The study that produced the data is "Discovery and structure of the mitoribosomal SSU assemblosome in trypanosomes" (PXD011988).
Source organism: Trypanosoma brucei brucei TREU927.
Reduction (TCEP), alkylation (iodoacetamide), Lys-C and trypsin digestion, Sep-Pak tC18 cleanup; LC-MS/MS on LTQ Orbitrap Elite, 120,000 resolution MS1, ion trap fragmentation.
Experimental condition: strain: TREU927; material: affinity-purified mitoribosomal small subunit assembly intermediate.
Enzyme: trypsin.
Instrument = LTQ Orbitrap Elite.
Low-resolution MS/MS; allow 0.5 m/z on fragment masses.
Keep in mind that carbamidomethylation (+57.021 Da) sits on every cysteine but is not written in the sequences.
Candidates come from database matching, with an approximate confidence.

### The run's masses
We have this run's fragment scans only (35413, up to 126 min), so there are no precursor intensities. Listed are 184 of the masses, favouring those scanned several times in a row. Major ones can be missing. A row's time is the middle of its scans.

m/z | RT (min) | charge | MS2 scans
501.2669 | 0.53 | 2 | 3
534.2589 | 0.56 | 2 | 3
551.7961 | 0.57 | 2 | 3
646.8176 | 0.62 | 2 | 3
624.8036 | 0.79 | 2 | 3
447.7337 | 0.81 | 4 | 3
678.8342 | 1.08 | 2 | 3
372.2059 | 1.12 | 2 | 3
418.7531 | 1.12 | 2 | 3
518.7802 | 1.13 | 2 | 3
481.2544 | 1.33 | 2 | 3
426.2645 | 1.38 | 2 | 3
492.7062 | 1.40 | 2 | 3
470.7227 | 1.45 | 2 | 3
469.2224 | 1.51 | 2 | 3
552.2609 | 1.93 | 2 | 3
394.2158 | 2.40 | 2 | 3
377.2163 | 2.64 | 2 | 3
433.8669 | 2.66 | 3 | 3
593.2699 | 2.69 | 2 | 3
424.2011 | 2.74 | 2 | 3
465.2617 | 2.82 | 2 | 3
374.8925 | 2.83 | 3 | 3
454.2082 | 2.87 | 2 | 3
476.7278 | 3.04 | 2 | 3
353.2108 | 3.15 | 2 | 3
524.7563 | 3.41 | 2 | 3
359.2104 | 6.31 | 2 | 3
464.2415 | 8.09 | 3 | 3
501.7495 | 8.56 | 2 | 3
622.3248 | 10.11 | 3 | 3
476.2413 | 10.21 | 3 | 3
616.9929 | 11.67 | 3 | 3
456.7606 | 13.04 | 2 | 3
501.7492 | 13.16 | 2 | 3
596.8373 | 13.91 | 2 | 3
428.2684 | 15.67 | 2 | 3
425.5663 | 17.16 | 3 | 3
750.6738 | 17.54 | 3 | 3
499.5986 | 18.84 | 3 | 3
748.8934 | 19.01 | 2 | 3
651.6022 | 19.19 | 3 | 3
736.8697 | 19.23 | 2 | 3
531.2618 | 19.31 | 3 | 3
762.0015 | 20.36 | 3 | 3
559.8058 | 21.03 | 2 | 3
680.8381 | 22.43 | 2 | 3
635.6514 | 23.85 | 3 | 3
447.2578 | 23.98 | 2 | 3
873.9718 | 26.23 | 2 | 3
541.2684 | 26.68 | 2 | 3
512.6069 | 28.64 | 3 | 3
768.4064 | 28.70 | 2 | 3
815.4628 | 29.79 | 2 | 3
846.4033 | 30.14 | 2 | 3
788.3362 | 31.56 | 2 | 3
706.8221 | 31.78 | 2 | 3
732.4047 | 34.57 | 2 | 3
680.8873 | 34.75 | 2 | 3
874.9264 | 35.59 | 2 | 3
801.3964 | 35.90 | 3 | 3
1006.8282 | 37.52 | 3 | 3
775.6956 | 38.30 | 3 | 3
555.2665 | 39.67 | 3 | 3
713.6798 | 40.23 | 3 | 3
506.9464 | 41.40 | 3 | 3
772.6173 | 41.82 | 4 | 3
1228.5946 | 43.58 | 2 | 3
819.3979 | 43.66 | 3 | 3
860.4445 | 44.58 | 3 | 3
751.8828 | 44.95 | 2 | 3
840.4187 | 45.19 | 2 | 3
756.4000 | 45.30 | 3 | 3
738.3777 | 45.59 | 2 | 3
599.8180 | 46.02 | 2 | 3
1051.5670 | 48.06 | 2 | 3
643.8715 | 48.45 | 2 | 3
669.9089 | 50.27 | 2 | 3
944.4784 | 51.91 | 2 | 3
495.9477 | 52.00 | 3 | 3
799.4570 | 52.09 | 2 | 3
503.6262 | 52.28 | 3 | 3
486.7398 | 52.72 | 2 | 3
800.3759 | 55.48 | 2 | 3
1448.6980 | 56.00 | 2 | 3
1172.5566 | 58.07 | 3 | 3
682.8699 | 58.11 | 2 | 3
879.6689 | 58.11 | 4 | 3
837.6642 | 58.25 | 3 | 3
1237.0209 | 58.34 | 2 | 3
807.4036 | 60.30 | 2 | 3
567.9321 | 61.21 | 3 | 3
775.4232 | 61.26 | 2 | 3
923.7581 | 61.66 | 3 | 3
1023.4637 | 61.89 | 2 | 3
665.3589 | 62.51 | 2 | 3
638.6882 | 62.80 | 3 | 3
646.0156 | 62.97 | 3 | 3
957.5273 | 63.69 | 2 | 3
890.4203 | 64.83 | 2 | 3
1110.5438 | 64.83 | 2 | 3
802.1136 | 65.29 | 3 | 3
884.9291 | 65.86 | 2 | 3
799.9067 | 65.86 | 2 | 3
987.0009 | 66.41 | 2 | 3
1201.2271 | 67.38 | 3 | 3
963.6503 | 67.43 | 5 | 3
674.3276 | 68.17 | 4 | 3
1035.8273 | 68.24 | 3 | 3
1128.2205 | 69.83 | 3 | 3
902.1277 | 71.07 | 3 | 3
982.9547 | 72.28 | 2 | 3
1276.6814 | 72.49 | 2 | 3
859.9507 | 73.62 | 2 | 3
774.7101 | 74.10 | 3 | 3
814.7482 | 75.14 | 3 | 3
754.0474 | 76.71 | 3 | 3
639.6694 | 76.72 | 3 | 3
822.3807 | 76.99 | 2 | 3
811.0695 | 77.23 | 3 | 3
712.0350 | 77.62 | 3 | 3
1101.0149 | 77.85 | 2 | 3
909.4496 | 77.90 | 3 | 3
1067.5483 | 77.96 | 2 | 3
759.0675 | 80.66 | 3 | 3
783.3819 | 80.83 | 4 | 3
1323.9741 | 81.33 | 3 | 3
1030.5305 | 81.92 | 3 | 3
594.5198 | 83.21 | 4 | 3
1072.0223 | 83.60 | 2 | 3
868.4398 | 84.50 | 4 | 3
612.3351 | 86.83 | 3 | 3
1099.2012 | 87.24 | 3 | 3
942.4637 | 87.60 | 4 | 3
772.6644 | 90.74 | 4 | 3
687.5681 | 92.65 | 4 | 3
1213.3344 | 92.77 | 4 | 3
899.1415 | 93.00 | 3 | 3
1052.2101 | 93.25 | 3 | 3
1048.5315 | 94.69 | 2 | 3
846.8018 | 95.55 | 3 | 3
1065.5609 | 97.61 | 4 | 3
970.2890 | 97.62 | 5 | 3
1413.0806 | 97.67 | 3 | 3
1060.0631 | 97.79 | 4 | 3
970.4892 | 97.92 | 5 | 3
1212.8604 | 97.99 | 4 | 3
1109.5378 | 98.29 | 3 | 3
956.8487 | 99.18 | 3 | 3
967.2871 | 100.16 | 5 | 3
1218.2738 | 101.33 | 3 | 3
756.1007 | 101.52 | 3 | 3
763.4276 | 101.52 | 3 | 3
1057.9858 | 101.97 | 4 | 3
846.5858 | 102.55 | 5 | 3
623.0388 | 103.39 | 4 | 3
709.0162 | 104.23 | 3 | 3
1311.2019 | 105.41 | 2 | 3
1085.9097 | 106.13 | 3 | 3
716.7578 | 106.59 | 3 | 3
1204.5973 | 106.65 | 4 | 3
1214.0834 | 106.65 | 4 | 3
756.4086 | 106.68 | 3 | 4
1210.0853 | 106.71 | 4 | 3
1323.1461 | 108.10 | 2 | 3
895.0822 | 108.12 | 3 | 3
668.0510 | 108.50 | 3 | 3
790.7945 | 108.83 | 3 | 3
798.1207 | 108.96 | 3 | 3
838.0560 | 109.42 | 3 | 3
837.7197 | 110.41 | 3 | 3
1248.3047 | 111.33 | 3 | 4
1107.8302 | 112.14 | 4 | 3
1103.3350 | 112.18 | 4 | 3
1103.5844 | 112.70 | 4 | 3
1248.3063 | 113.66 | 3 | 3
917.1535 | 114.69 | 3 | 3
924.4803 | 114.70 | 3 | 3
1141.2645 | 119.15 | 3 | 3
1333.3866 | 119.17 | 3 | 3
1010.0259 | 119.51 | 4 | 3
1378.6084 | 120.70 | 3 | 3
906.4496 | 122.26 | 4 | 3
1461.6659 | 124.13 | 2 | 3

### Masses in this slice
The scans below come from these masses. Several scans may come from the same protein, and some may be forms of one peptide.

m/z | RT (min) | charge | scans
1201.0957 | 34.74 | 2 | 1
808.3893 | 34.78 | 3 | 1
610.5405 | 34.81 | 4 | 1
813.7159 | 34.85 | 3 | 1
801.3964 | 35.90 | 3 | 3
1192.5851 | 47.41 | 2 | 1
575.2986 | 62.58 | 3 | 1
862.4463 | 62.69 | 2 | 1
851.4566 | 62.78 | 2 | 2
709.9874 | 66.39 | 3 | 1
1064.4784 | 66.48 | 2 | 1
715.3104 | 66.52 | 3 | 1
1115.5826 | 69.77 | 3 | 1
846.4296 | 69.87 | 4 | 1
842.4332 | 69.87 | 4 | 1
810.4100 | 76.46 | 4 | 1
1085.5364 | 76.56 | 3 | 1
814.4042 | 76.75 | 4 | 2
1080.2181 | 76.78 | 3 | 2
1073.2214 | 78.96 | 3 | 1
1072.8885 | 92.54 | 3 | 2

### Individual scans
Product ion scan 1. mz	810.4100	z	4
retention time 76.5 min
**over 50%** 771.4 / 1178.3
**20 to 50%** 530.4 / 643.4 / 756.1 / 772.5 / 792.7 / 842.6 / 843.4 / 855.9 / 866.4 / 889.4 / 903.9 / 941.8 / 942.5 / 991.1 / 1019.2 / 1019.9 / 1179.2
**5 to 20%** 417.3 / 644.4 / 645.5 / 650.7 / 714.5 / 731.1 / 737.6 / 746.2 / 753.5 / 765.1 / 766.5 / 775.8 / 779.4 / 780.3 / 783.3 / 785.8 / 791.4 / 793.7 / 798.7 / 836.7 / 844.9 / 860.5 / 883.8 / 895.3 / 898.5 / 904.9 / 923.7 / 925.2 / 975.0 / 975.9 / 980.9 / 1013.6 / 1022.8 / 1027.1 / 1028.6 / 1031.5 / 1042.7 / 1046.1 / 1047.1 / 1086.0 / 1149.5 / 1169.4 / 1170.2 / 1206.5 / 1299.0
Sequence: no peptide assigned

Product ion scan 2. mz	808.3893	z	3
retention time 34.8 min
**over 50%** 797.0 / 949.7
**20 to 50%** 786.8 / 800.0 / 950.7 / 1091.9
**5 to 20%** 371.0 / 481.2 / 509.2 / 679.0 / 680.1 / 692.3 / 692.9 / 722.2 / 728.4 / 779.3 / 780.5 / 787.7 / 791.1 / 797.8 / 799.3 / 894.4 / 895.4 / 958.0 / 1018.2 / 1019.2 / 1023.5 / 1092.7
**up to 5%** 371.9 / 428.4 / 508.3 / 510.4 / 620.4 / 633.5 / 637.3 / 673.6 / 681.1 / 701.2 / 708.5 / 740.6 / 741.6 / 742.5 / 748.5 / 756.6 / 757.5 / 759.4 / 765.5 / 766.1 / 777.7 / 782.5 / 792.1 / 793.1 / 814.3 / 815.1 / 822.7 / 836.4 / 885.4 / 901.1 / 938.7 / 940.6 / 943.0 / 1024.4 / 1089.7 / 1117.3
Sequence: QLFHPEQLISGKEDAANNYAR and a sodium ion in place of a proton (+21.982 Da), position not fixed by the fragments
Assignment confidence: probable, 90%
Protein: Tubulin alpha chain (TB927.1.2340, Q4GYY5)
Marked peaks:
371.0 → b3-H2O+
371.9 → b3-H2O+ isotope
509.2 → b4-NH3+
510.4 → b4-NH3+ isotope
637.3 → y5+
679.0 → y18+++
728.4 → y19+++
765.5 → b13++
779.3 → y7+
780.5 → y7+ isotope
894.4 → y8+
895.4 → y8+ isotope
901.1 → y16++
949.7 → y17++
1018.2 → y18++
1023.5 → y9+
1024.4 → y9+ isotope
1091.9 → y19++

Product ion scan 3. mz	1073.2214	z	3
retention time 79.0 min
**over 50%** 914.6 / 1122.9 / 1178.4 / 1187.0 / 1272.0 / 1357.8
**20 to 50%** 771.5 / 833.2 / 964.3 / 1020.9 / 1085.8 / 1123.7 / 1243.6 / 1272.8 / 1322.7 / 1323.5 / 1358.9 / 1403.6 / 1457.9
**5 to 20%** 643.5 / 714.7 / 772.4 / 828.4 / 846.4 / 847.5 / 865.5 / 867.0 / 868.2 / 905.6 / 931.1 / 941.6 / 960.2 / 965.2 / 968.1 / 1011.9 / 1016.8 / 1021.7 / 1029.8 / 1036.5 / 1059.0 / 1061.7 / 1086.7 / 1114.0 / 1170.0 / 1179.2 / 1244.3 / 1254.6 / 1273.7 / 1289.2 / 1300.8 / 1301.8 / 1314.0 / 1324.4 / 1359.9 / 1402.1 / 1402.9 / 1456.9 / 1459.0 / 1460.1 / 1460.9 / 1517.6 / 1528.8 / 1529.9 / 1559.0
Sequence: LADN(+0.98)CTGLQGFLVYHAVGGGTGSGLGALLLER
Assignment confidence: possible, 45%
Alternatives: LADNCTGLQ(+0.98)GFLVYHAVGGGTGSGLGALLLER - unlikely, 10%; LADNCTGLQGFLVYHAVGGGTGSGLGALLLER as its M+1 isotope - unlikely, 10%; anything else - unlikely, 35%
Protein: Tubulin alpha chain (TB927.1.2340, Q4GYY5), if the peptide is right
Marked peaks (first sequence):
643.5 → y5+
771.5 → y7+
772.4 → y7+ isotope
828.4 → b8-H2O+
833.2 → y18++
846.4 → b8+
847.5 → b8+ isotope
914.6 → y19++
931.1 → b17++
941.6 → y9+
964.3 → y20++
1016.8 → b20++
1020.9 → y21++
1085.8 → y11+
1086.7 → y11+ isotope
1122.9 → y23++
1187.0 → y24++
1243.6 → y25++ or y13+
1272.0 → y26++
1300.8 → y14+
1301.8 → y14+ isotope
1322.7 → y27++
1357.8 → y15+
1358.9 → y15+ isotope
1456.9 → y16+
1457.9 → b30++
1460.1 → y29++
1517.6 → y30++

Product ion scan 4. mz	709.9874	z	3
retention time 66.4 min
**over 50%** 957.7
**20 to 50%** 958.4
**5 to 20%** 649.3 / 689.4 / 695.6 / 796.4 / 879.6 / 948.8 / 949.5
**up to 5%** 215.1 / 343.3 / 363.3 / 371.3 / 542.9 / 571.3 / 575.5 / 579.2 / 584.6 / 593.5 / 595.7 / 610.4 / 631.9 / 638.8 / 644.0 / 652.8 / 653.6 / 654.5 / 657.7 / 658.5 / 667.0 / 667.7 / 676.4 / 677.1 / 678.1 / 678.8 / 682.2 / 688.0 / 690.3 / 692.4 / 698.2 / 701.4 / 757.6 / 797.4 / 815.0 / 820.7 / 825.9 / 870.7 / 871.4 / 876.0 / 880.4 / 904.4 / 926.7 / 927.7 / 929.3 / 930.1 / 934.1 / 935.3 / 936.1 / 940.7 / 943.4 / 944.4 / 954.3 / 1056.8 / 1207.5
Sequence: TIGVEDDAFNTFFSETGAGK, carrying a sodium ion in place of a proton (+21.982 Da) at an undetermined site
Assignment confidence: possible, 40%
Alternatives: anything else - possible, 60%
Protein: Tubulin alpha chain (TB927.1.2340, Q4GYY5), if the peptide is right
Marked peaks:
215.1 → b2+
593.5 → b11++
649.3 → y7+
796.4 → y8+
797.4 → y8+ isotope
815.0 → y15++
879.6 → y16++
943.4 → y9+
944.4 → y9+ isotope
948.8 → y18-H2O++ or y18-NH3++
957.7 → y18++

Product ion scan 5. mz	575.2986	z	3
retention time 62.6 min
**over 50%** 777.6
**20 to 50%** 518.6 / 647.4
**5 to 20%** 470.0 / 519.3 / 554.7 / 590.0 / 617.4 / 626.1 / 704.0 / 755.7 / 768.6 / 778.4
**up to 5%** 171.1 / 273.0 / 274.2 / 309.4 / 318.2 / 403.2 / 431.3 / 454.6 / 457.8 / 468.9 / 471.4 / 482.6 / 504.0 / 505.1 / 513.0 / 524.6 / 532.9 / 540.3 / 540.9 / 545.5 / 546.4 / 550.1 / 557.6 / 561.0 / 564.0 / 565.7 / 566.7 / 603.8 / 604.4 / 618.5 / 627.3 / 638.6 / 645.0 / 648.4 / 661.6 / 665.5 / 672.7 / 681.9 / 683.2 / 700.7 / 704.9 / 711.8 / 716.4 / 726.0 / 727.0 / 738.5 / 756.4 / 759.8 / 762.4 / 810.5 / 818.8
Sequence: AVFLDLEPTVVDEVR plus a sodium ion in place of a proton (+21.982 Da), site not determined
Assignment confidence: probable, 90%
Protein: Tubulin alpha chain (TB927.1.2340, Q4GYY5)
Marked peaks:
171.1 → b2+
274.2 → y2+
318.2 → b3+
403.2 → y3+
457.8 → y8++
590.0 → y10++
617.4 → y5+
618.5 → y5+ isotope
647.4 → y11++
704.0 → y12++
716.4 → y6+
726.0 → b13++
768.6 → y13-H2O++
777.6 → y13++
810.5 → b7+

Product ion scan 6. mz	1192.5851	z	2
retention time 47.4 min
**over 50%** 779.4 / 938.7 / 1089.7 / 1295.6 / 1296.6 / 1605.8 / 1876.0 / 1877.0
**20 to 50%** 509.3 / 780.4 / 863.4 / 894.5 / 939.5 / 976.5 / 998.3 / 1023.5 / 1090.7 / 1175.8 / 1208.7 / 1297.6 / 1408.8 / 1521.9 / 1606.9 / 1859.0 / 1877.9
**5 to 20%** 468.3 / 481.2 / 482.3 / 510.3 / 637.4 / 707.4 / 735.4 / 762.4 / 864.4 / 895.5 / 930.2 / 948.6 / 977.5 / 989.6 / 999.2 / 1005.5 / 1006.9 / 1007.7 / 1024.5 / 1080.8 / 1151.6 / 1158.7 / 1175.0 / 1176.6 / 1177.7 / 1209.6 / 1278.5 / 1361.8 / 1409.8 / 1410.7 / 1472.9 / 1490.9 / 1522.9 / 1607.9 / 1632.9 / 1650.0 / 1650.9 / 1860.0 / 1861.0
Relative to scan 2, the neutral mass is about 38.99 Da lighter. The peaks in common include scan 2's y5+, y7+, y8+ and y9+.
Sequence: (-17.03)-QLFHPEQLISGKEDAANNYAR
Assignment confidence: confident, 99%
Protein: Tubulin alpha chain (TB927.1.2340, Q4GYY5)
Marked peaks:
481.2 → a4+
509.3 → b4+
510.3 → b4+ isotope
637.4 → y5+
707.4 → a6+
735.4 → b6+
762.4 → y7-NH3+
779.4 → y7+
780.4 → y7+ isotope
863.4 → b7+
864.4 → b7+ isotope
894.5 → y8+
895.5 → y8+ isotope
938.7 → y17++
948.6 → a8+
976.5 → b8+
1005.5 → y9-H2O+
1023.5 → y9+
1024.5 → y9+ isotope
1080.8 → y19++
1089.7 → b9+
1090.7 → b9+ isotope
1151.6 → y10+
1158.7 → b10-H2O+
1208.7 → y11+
1209.6 → y11+ isotope
1278.5 → y12-NH3+
1295.6 → y12+
1296.6 → y12+ isotope
1361.8 → b12+
1408.8 → y13+
1409.8 → y13+ isotope
1472.9 → b13-H2O+
1490.9 → b13+
1521.9 → y14+
1522.9 → y14+ isotope
1605.8 → b14+
1606.9 → b14+ isotope
1632.9 → y15-NH3+
1650.0 → y15+
1650.9 → y15+ isotope
1859.0 → y17-NH3+
1860.0 → y17-NH3+ isotope
1876.0 → y17+
1877.0 → y17+ isotope

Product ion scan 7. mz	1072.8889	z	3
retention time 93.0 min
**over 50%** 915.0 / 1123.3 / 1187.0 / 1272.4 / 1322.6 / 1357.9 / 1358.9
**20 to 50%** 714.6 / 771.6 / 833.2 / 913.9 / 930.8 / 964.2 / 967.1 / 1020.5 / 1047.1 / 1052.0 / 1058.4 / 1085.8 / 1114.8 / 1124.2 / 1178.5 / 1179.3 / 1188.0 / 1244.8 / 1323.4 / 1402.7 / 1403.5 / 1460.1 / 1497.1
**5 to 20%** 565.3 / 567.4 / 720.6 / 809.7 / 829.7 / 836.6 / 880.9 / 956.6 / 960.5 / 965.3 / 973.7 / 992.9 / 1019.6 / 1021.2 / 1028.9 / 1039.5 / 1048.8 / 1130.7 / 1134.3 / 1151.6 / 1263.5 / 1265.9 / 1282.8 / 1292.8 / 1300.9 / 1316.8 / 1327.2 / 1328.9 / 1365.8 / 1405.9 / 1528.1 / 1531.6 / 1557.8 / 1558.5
Sequence: LADNCTGLQGFLVYHAVGGGTGSGLGALLLER
Assignment confidence: probable, 90%
Protein: Tubulin alpha chain (TB927.1.2340, Q4GYY5)
Marked peaks:
714.6 → y6+
771.6 → y7+
833.2 → y18++
930.8 → b17++
956.6 → b9-NH3+
964.2 → y20++
973.7 → b9+ or y29+++
1028.9 → y10+
1085.8 → y11+
1187.0 → y24++
1282.8 → y14-H2O+
1300.9 → y14+
1322.6 → y27++
1357.9 → y15+
1358.9 → y15+ isotope
1402.7 → y28++
1528.1 → y17+

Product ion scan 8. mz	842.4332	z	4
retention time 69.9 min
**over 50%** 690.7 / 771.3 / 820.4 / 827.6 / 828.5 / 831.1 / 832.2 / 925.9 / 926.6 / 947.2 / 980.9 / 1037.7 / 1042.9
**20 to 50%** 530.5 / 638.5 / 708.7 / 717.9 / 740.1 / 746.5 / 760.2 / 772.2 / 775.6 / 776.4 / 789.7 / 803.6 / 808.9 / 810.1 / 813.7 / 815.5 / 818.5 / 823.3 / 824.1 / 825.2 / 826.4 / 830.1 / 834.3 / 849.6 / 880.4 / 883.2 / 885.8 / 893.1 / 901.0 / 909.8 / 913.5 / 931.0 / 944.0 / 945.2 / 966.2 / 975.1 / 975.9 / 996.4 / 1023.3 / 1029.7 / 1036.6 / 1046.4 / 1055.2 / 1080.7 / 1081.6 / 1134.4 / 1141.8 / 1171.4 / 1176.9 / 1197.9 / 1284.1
Sequence: unidentified

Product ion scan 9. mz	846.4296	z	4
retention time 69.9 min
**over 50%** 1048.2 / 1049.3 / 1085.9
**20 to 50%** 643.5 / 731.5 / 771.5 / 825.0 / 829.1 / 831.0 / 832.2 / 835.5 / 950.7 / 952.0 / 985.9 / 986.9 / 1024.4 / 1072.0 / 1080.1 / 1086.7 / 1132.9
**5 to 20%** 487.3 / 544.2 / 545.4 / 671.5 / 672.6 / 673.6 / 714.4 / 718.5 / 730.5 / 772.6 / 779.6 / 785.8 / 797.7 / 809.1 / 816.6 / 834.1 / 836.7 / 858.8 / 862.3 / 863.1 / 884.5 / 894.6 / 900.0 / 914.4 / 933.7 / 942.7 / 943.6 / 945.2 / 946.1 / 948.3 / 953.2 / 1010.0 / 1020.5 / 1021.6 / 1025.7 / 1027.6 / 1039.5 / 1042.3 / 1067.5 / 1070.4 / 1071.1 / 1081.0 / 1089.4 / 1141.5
Sequence: unknown

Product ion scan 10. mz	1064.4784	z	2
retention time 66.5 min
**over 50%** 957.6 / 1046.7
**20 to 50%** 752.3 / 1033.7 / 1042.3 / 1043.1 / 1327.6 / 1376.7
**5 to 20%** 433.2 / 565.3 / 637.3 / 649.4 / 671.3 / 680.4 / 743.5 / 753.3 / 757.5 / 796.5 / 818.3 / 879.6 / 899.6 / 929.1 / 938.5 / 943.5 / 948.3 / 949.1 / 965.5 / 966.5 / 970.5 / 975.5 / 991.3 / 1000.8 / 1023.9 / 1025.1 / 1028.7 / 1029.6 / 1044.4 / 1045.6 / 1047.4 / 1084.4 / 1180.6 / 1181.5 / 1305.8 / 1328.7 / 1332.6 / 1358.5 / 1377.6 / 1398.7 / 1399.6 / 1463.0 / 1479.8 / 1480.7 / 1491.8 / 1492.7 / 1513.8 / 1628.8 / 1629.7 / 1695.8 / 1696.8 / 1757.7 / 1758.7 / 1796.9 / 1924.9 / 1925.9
Sequence: TIGVEDDAFNTFFSETGAGK plus a sodium ion in place of a proton (+21.982 Da), site not determined
Assignment confidence: probable, 90%
Protein: Tubulin alpha chain (TB927.1.2340, Q4GYY5)
Marked peaks:
433.2 → y5+
637.3 → b6+
649.4 → y7+
752.3 → b7+
753.3 → b7+ isotope
796.5 → y8+
879.6 → y16++
929.1 → y17++
943.5 → y9+
957.6 → y18++
970.5 → b9+
1044.4 → y10+
1084.4 → b10+
1305.8 → y12+
1332.6 → b12+
1376.7 → y13+
1377.6 → y13+ isotope
1479.8 → b13+
1480.7 → b13+ isotope
1491.8 → y14+
1492.7 → y14+ isotope
1695.8 → b15+
1696.8 → b15+ isotope
1757.7 → y16+
1758.7 → y16+ isotope
1796.9 → b16+
1924.9 → b18+
1925.9 → b18+ isotope

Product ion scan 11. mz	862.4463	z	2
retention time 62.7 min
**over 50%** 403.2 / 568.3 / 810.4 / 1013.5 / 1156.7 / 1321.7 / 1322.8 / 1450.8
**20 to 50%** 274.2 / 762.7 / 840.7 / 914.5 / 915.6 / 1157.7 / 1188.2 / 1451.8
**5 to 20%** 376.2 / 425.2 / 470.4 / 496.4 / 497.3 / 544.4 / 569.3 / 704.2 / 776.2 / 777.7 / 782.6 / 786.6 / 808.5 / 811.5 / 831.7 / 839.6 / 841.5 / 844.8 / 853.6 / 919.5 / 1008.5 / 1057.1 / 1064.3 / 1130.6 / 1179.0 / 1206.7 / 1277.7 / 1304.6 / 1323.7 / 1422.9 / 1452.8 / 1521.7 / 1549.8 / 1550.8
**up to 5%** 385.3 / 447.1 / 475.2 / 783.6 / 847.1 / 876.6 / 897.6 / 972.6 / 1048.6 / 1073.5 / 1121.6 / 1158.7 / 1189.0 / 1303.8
The same neutral mass as scan 5, in a different charge state and at about the same time. A modification may sit on another residue here, which would move the fragments between the two sites. The peaks in common include that scan's b7+, y2+, y3+ and y13++.
Sequence: AVFLDLEPTVVDEVR with a sodium ion in place of a proton (+21.982 Da); the site is not settled
Assignment confidence: probable, 90%
Protein: Tubulin alpha chain (TB927.1.2340, Q4GYY5)
Marked peaks:
274.2 → y2+
385.3 → y3-H2O+
403.2 → y3+
568.3 → b5+
569.3 → b5+ isotope
777.7 → y13++
810.4 → b7+
811.5 → b7+ isotope
853.6 → precursor-H2O++
897.6 → y8-NH3+
914.5 → y8+
915.6 → y8+ isotope
1008.5 → b9+
1156.7 → y10+
1157.7 → y10+ isotope
1206.7 → b11+
1303.8 → b12-H2O+
1321.7 → b12+
1322.8 → b12+ isotope
1450.8 → b13+
1451.8 → b13+ isotope
1521.7 → a14+
1549.8 → b14+

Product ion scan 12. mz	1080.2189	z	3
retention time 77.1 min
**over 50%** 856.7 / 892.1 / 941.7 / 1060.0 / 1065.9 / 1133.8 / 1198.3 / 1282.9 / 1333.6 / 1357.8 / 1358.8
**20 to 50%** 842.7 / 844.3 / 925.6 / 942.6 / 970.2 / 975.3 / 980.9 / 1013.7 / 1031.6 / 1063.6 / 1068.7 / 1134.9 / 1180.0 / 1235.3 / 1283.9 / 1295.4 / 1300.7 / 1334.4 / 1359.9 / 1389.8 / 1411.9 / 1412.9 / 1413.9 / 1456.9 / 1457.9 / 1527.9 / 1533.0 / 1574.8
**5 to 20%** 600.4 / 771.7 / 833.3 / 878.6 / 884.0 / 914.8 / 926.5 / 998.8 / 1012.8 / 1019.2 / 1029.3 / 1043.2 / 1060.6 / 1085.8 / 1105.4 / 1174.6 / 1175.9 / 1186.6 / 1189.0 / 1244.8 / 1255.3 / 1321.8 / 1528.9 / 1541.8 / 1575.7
Sequence: unidentified

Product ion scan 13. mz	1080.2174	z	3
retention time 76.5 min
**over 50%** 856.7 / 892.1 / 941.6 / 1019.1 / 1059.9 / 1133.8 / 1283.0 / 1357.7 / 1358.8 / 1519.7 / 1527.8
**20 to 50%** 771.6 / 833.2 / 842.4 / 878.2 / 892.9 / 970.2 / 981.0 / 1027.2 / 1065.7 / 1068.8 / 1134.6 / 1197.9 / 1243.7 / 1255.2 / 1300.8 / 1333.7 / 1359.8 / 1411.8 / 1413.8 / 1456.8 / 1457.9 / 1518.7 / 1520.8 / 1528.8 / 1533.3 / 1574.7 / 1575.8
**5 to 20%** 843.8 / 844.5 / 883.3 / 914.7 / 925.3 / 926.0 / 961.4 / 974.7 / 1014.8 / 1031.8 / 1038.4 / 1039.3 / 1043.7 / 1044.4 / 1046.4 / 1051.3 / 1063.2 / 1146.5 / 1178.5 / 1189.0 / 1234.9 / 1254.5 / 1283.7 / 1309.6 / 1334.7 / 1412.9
Sequence: unknown

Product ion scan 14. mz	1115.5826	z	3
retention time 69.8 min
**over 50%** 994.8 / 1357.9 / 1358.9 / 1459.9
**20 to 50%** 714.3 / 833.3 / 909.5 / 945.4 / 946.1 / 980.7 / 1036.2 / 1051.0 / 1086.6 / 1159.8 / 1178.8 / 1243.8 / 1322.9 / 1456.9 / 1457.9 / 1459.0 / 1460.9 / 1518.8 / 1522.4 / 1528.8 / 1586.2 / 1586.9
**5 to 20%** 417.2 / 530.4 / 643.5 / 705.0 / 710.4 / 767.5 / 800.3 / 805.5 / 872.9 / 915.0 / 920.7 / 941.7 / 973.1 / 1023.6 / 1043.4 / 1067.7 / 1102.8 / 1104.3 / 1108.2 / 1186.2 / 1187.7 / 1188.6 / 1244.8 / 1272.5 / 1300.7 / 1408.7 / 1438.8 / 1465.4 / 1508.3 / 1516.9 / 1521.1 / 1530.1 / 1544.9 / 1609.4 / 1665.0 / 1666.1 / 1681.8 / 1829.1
Compared with scan 7, the neutral mass is about 128.08 Da heavier. Shared peaks include scan 7's y6+, y14+, y15+ and y18++. Shifted by that mass, divided by the ion's charge: scan 7's b17++ to 994.8 (b18++ here).
Sequence: KLADNCTGLQGFLVYHAVGGGTGSGLGALLLER
Assignment confidence: confident, 99%
Protein: Tubulin alpha chain (TB927.1.2340, Q4GYY5)
Marked peaks:
417.2 → y3+
530.4 → y4+
643.5 → y5+
714.3 → y6+
833.3 → y18++
909.5 → b16++
915.0 → y19++
941.7 → y9+
945.4 → b17++ or a9+
994.8 → b18++
1067.7 → y11-H2O+
1243.8 → y13+
1244.8 → y13+ isotope
1300.7 → y14+
1357.9 → y15+
1358.9 → y15+ isotope
1408.7 → b29++
1456.9 → y16+
1457.9 → y16+ isotope
1516.9 → y30++
1586.2 → b32++
1665.0 → y18+
1666.1 → y18+ isotope

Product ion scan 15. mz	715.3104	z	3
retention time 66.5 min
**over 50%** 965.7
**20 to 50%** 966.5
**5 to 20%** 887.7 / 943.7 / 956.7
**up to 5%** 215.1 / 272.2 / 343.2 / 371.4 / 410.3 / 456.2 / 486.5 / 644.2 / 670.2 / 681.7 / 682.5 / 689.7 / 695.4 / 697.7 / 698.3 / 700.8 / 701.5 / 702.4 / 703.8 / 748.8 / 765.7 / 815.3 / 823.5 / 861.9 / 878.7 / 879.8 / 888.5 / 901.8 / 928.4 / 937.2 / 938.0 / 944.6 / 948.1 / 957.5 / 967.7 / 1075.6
Sequence: TIGVEDDAFNTFFSETGAGK with a calcium ion in place of two protons (+37.947 Da); the site is not settled
Assignment confidence: unlikely, 25%
Alternatives: anything else - likely, 75%
Protein: Tubulin alpha chain (TB927.1.2340, Q4GYY5), if the peptide is right
Marked peaks:
215.1 → b2+
343.2 → a4+
765.7 → y14++
887.7 → y16++
937.2 → y17++
956.7 → y18-H2O++
965.7 → y18++

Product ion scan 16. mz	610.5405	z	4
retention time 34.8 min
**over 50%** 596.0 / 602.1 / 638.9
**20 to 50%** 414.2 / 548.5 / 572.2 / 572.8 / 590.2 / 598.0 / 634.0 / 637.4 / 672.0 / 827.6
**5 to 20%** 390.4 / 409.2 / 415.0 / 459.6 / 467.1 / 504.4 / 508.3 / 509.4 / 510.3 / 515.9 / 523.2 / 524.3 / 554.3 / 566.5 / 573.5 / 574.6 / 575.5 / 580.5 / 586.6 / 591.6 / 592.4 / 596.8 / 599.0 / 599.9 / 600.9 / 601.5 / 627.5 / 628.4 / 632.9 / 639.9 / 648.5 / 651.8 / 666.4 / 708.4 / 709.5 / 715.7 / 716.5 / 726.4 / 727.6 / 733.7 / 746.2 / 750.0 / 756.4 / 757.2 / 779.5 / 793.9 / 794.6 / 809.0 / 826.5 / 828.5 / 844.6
Sequence: QLFHPEQLISGKEDAANNYAR with a calcium ion in place of two protons (+37.947 Da); the site is not settled
Assignment confidence: probable, 90%
Protein: Tubulin alpha chain (TB927.1.2340, Q4GYY5)
Marked peaks:
409.2 → y3+
508.3 → b4-H2O+ or y14+++
523.2 → y4+
524.3 → y4+ isotope
637.4 → y5+
638.9 → y17+++
648.5 → y12++
708.4 → y6+
779.5 → y7+

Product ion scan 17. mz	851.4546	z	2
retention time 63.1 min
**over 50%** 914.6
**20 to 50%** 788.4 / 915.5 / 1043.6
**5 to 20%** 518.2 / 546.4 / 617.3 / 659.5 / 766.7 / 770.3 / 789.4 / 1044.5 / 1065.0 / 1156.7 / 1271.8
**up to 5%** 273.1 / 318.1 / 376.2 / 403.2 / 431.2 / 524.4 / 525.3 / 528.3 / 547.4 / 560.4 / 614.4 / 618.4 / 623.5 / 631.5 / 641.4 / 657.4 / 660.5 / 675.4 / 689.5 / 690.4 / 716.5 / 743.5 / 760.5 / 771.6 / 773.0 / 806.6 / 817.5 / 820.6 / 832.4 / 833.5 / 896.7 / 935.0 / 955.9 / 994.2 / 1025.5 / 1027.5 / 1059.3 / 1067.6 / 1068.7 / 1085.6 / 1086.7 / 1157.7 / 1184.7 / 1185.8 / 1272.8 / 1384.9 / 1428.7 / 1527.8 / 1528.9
Relative to scan 5, the neutral mass is about 21.98 Da lighter. The peaks in common include scan 5's b3+, y3+ and y5+. Shifted by that mass: that scan's b7+ to 788.4.
Sequence: AVFLDLEPTVVDEVR
Assignment confidence: confident, 99%
Protein: Tubulin alpha chain (TB927.1.2340, Q4GYY5)
Marked peaks:
318.1 → b3+
403.2 → y3+
431.2 → b4+
528.3 → b5-H2O+
546.4 → b5+
547.4 → b5+ isotope
617.3 → y5+
631.5 → a6+
641.4 → b6-H2O+
659.5 → b6+
660.5 → b6+ isotope
760.5 → a7+
770.3 → b7-H2O+
788.4 → b7+
789.4 → b7+ isotope
896.7 → y8-H2O+
914.6 → y8+
915.5 → y8+ isotope
1025.5 → y9-H2O+
1043.6 → y9+
1044.5 → y9+ isotope
1067.6 → b10-H2O+
1085.6 → b10+
1086.7 → b10+ isotope
1156.7 → y10+
1157.7 → y10+ isotope
1184.7 → b11+
1185.8 → b11+ isotope
1271.8 → y11+
1272.8 → y11+ isotope
1384.9 → y12+
1527.8 → b14+
1528.9 → b14+ isotope

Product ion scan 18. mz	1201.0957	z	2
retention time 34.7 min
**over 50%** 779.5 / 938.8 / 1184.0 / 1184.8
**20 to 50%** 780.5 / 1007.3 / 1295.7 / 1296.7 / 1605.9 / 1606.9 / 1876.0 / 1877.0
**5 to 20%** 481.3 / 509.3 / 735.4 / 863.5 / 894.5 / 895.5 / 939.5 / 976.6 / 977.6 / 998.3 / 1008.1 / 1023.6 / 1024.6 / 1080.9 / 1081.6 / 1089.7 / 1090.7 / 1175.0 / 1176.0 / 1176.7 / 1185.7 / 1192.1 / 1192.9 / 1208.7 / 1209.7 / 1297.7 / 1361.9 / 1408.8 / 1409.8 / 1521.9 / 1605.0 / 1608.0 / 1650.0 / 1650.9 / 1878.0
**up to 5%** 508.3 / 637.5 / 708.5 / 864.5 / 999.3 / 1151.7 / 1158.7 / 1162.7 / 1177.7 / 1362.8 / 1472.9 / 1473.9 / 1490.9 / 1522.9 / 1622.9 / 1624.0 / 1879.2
Relative to scan 6, this peptide measures about 17.02 Da heavier. Recurring here: that scan's y11+, y12+, y13+, y14+, y15+, y17+, y17++ and y19++. Moved by the same mass: that scan's b14+ to 1622.9.
Sequence: QLFHPEQLISGKEDAANNYAR
Assignment confidence: confident, 99%
Protein: Tubulin alpha chain (TB927.1.2340, Q4GYY5)
Marked peaks:
508.3 → b4-H2O+
509.3 → b4-NH3+
637.5 → y5+
708.5 → y6+
735.4 → b6-NH3+
779.5 → y7+
780.5 → y7+ isotope
863.5 → b7-NH3+
864.5 → b7-NH3+ isotope
894.5 → y8+
895.5 → y8+ isotope
938.8 → y17++
976.6 → b8-NH3+
977.6 → b8-NH3+ isotope
1007.3 → y18++
1023.6 → y9+
1024.6 → y9+ isotope
1080.9 → y19++
1089.7 → b9-NH3+
1090.7 → b9-NH3+ isotope
1151.7 → y10+
1176.7 → b10-NH3+
1177.7 → b10-NH3+ isotope
1208.7 → y11+
1209.7 → y11+ isotope
1295.7 → y12+
1296.7 → y12+ isotope
1361.9 → b12-NH3+
1362.8 → b12-NH3+ isotope
1408.8 → y13+
1409.8 → y13+ isotope
1490.9 → b13-NH3+
1521.9 → y14+
1522.9 → y14+ isotope
1605.0 → b14-H2O+
1605.9 → b14-NH3+
1606.9 → b14-NH3+ isotope
1622.9 → b14+
1624.0 → b14+ isotope
1650.0 → y15+
1650.9 → y15+ isotope
1876.0 → y17+
1877.0 → y17+ isotope

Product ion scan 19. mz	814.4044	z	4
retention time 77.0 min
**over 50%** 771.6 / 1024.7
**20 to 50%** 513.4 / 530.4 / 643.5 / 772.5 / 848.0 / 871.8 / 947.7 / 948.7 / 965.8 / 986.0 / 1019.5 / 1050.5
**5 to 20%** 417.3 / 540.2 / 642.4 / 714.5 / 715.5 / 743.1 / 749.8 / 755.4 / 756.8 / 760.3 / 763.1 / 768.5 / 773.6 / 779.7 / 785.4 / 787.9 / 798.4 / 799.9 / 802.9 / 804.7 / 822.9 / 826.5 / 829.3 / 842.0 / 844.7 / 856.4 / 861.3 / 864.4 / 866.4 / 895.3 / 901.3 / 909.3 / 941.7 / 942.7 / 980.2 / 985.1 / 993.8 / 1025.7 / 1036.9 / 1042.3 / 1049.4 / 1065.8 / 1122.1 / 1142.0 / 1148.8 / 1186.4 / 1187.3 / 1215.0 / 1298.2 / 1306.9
Sequence: no reliable match

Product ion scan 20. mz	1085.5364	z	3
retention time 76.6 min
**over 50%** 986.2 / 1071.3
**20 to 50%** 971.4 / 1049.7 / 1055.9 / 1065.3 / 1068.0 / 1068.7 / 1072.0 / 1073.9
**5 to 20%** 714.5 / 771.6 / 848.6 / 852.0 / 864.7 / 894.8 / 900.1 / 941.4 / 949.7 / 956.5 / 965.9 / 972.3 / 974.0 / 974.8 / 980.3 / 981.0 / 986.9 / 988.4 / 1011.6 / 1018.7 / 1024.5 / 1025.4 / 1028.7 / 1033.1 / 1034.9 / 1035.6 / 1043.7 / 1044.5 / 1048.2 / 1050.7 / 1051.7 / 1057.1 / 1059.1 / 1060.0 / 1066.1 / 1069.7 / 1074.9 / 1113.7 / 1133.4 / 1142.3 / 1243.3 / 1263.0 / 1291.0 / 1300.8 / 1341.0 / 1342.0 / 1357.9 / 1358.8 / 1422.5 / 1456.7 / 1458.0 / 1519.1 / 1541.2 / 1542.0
Sequence: not identified

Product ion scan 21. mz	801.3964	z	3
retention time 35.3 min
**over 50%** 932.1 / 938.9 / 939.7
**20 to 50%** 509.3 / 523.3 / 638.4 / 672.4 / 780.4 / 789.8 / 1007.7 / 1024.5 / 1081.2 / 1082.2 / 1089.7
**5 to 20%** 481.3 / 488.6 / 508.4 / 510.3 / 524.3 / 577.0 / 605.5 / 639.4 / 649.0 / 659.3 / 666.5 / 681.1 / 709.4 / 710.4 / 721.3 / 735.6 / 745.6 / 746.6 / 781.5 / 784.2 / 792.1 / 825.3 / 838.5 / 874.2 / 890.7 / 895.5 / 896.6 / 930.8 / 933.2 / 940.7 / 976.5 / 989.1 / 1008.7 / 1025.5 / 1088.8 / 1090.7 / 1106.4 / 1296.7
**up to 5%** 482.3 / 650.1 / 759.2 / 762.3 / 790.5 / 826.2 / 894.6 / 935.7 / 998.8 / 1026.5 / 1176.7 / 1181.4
Relative to scan 18, the neutral mass is about 0.99 Da heavier. Shared peaks include that scan's y17++, y18++ and y19++.
Sequence: QLFHPEQLISGKEDAAN(+0.98)NYAR
Assignment confidence: probable, 90%
Alternatives: QLFHPEQLISGKEDAANN(+0.98)YAR - unlikely, 10%
Too few site-determining ions to place the modification firmly.
Protein: Tubulin alpha chain (TB927.1.2340, Q4GYY5)
Marked peaks (first sequence):
509.3 → b4-NH3+
510.3 → b4-NH3+ isotope
523.3 → y4+
524.3 → y4+ isotope
577.0 → y10++
638.4 → y5+
639.4 → y5+ isotope
649.0 → y12++
672.4 → y18+++
681.1 → b12-H2O++
709.4 → y6+
710.4 → y6+ isotope
721.3 → y19+++
745.6 → b13-H2O++
780.4 → y7+
781.5 → y7+ isotope
838.5 → b15-H2O++
874.2 → b16-H2O++
890.7 → y16++
895.5 → y8+
896.6 → y8+ isotope
938.9 → y17++
976.5 → b8-NH3+
1007.7 → y18++
1024.5 → y9+
1025.5 → y9+ isotope
1081.2 → y19++
1296.7 → y12+

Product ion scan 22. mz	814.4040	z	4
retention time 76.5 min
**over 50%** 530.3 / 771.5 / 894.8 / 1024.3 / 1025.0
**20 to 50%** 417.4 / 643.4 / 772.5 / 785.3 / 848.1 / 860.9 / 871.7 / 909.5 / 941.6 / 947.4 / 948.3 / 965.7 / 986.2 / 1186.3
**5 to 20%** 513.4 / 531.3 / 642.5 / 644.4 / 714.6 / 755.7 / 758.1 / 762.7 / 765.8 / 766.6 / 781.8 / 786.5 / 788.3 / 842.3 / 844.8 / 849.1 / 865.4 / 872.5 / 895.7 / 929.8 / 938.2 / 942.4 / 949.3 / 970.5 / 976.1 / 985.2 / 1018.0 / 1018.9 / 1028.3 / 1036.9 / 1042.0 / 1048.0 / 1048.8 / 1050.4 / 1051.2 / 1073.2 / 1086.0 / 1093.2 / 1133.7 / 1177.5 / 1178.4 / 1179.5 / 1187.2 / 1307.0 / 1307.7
Sequence: none found

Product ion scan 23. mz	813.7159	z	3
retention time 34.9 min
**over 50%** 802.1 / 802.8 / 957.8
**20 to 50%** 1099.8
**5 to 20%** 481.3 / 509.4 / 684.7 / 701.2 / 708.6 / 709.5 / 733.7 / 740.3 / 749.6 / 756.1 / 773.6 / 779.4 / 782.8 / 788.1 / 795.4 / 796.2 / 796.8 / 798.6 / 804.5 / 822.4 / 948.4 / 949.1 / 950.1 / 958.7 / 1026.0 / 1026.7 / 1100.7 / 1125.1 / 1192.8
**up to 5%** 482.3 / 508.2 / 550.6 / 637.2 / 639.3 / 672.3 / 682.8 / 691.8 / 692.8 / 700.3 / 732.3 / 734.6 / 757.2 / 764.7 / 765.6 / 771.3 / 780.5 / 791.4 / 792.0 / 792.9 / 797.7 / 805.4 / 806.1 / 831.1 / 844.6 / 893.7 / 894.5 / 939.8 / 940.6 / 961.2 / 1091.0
Sequence: no reliable match

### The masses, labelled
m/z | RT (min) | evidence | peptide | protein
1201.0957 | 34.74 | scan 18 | QLFHPEQLISGKEDAANNYAR | Tubulin alpha chain (Q4GYY5)
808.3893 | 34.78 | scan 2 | QLFHPEQLISGKEDAANNYAR plus a sodium ion in place of a proton (+21.982 Da), site not determined | Tubulin alpha chain (Q4GYY5)
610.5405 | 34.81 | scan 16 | QLFHPEQLISGKEDAANNYAR, carrying a calcium ion in place of two protons (+37.947 Da) at an undetermined site | Tubulin alpha chain (Q4GYY5)
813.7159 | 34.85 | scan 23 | unlabelled | -
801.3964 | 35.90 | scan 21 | QLFHPEQLISGKEDAAN(+0.98)NYAR (site uncertain) | Tubulin alpha chain (Q4GYY5)
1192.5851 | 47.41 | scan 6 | (-17.03)-QLFHPEQLISGKEDAANNYAR | Tubulin alpha chain (Q4GYY5)
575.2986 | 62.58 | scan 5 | AVFLDLEPTVVDEVR + a sodium ion in place of a proton (+21.982 Da) (site open) | Tubulin alpha chain (Q4GYY5)
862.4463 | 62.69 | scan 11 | AVFLDLEPTVVDEVR, carrying a sodium ion in place of a proton (+21.982 Da) at an undetermined site | Tubulin alpha chain (Q4GYY5)
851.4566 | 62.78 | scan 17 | AVFLDLEPTVVDEVR | Tubulin alpha chain (Q4GYY5)
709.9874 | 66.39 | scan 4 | TIGVEDDAFNTFFSETGAGK with a sodium ion in place of a proton (+21.982 Da); the site is not settled (only a guess) | Tubulin alpha chain (Q4GYY5), if the peptide is right
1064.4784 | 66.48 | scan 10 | TIGVEDDAFNTFFSETGAGK with a sodium ion in place of a proton (+21.982 Da) (unlocalised) | Tubulin alpha chain (Q4GYY5)
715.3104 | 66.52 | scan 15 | TIGVEDDAFNTFFSETGAGK and a calcium ion in place of two protons (+37.947 Da), position not fixed by the fragments (only a guess) | Tubulin alpha chain (Q4GYY5), if the peptide is right
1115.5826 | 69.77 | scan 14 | KLADNCTGLQGFLVYHAVGGGTGSGLGALLLER | Tubulin alpha chain (Q4GYY5)
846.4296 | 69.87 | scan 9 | unlabelled | -
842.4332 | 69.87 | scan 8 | unlabelled | -
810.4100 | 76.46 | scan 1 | unlabelled | -
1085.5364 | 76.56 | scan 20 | unlabelled | -
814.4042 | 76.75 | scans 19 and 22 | unlabelled | -
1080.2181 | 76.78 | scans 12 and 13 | unlabelled | -
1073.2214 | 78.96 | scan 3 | LADN(+0.98)CTGLQGFLVYHAVGGGTGSGLGALLLER (only a guess) | Tubulin alpha chain (Q4GYY5), if the peptide is right
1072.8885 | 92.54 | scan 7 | LADNCTGLQGFLVYHAVGGGTGSGLGALLLER | Tubulin alpha chain (Q4GYY5)

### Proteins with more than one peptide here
- Scans 2, 5, 6, 7, 10, 11, 14, 16, 17, 18 and 21: 5 peptides of Tubulin alpha chain (TB927.1.2340, Q4GYY5). These scans cover residues 41-60, 65-79, 85-105 and 124-156 of its 451 residues. Scans 3, 4 and 15 may belong here too.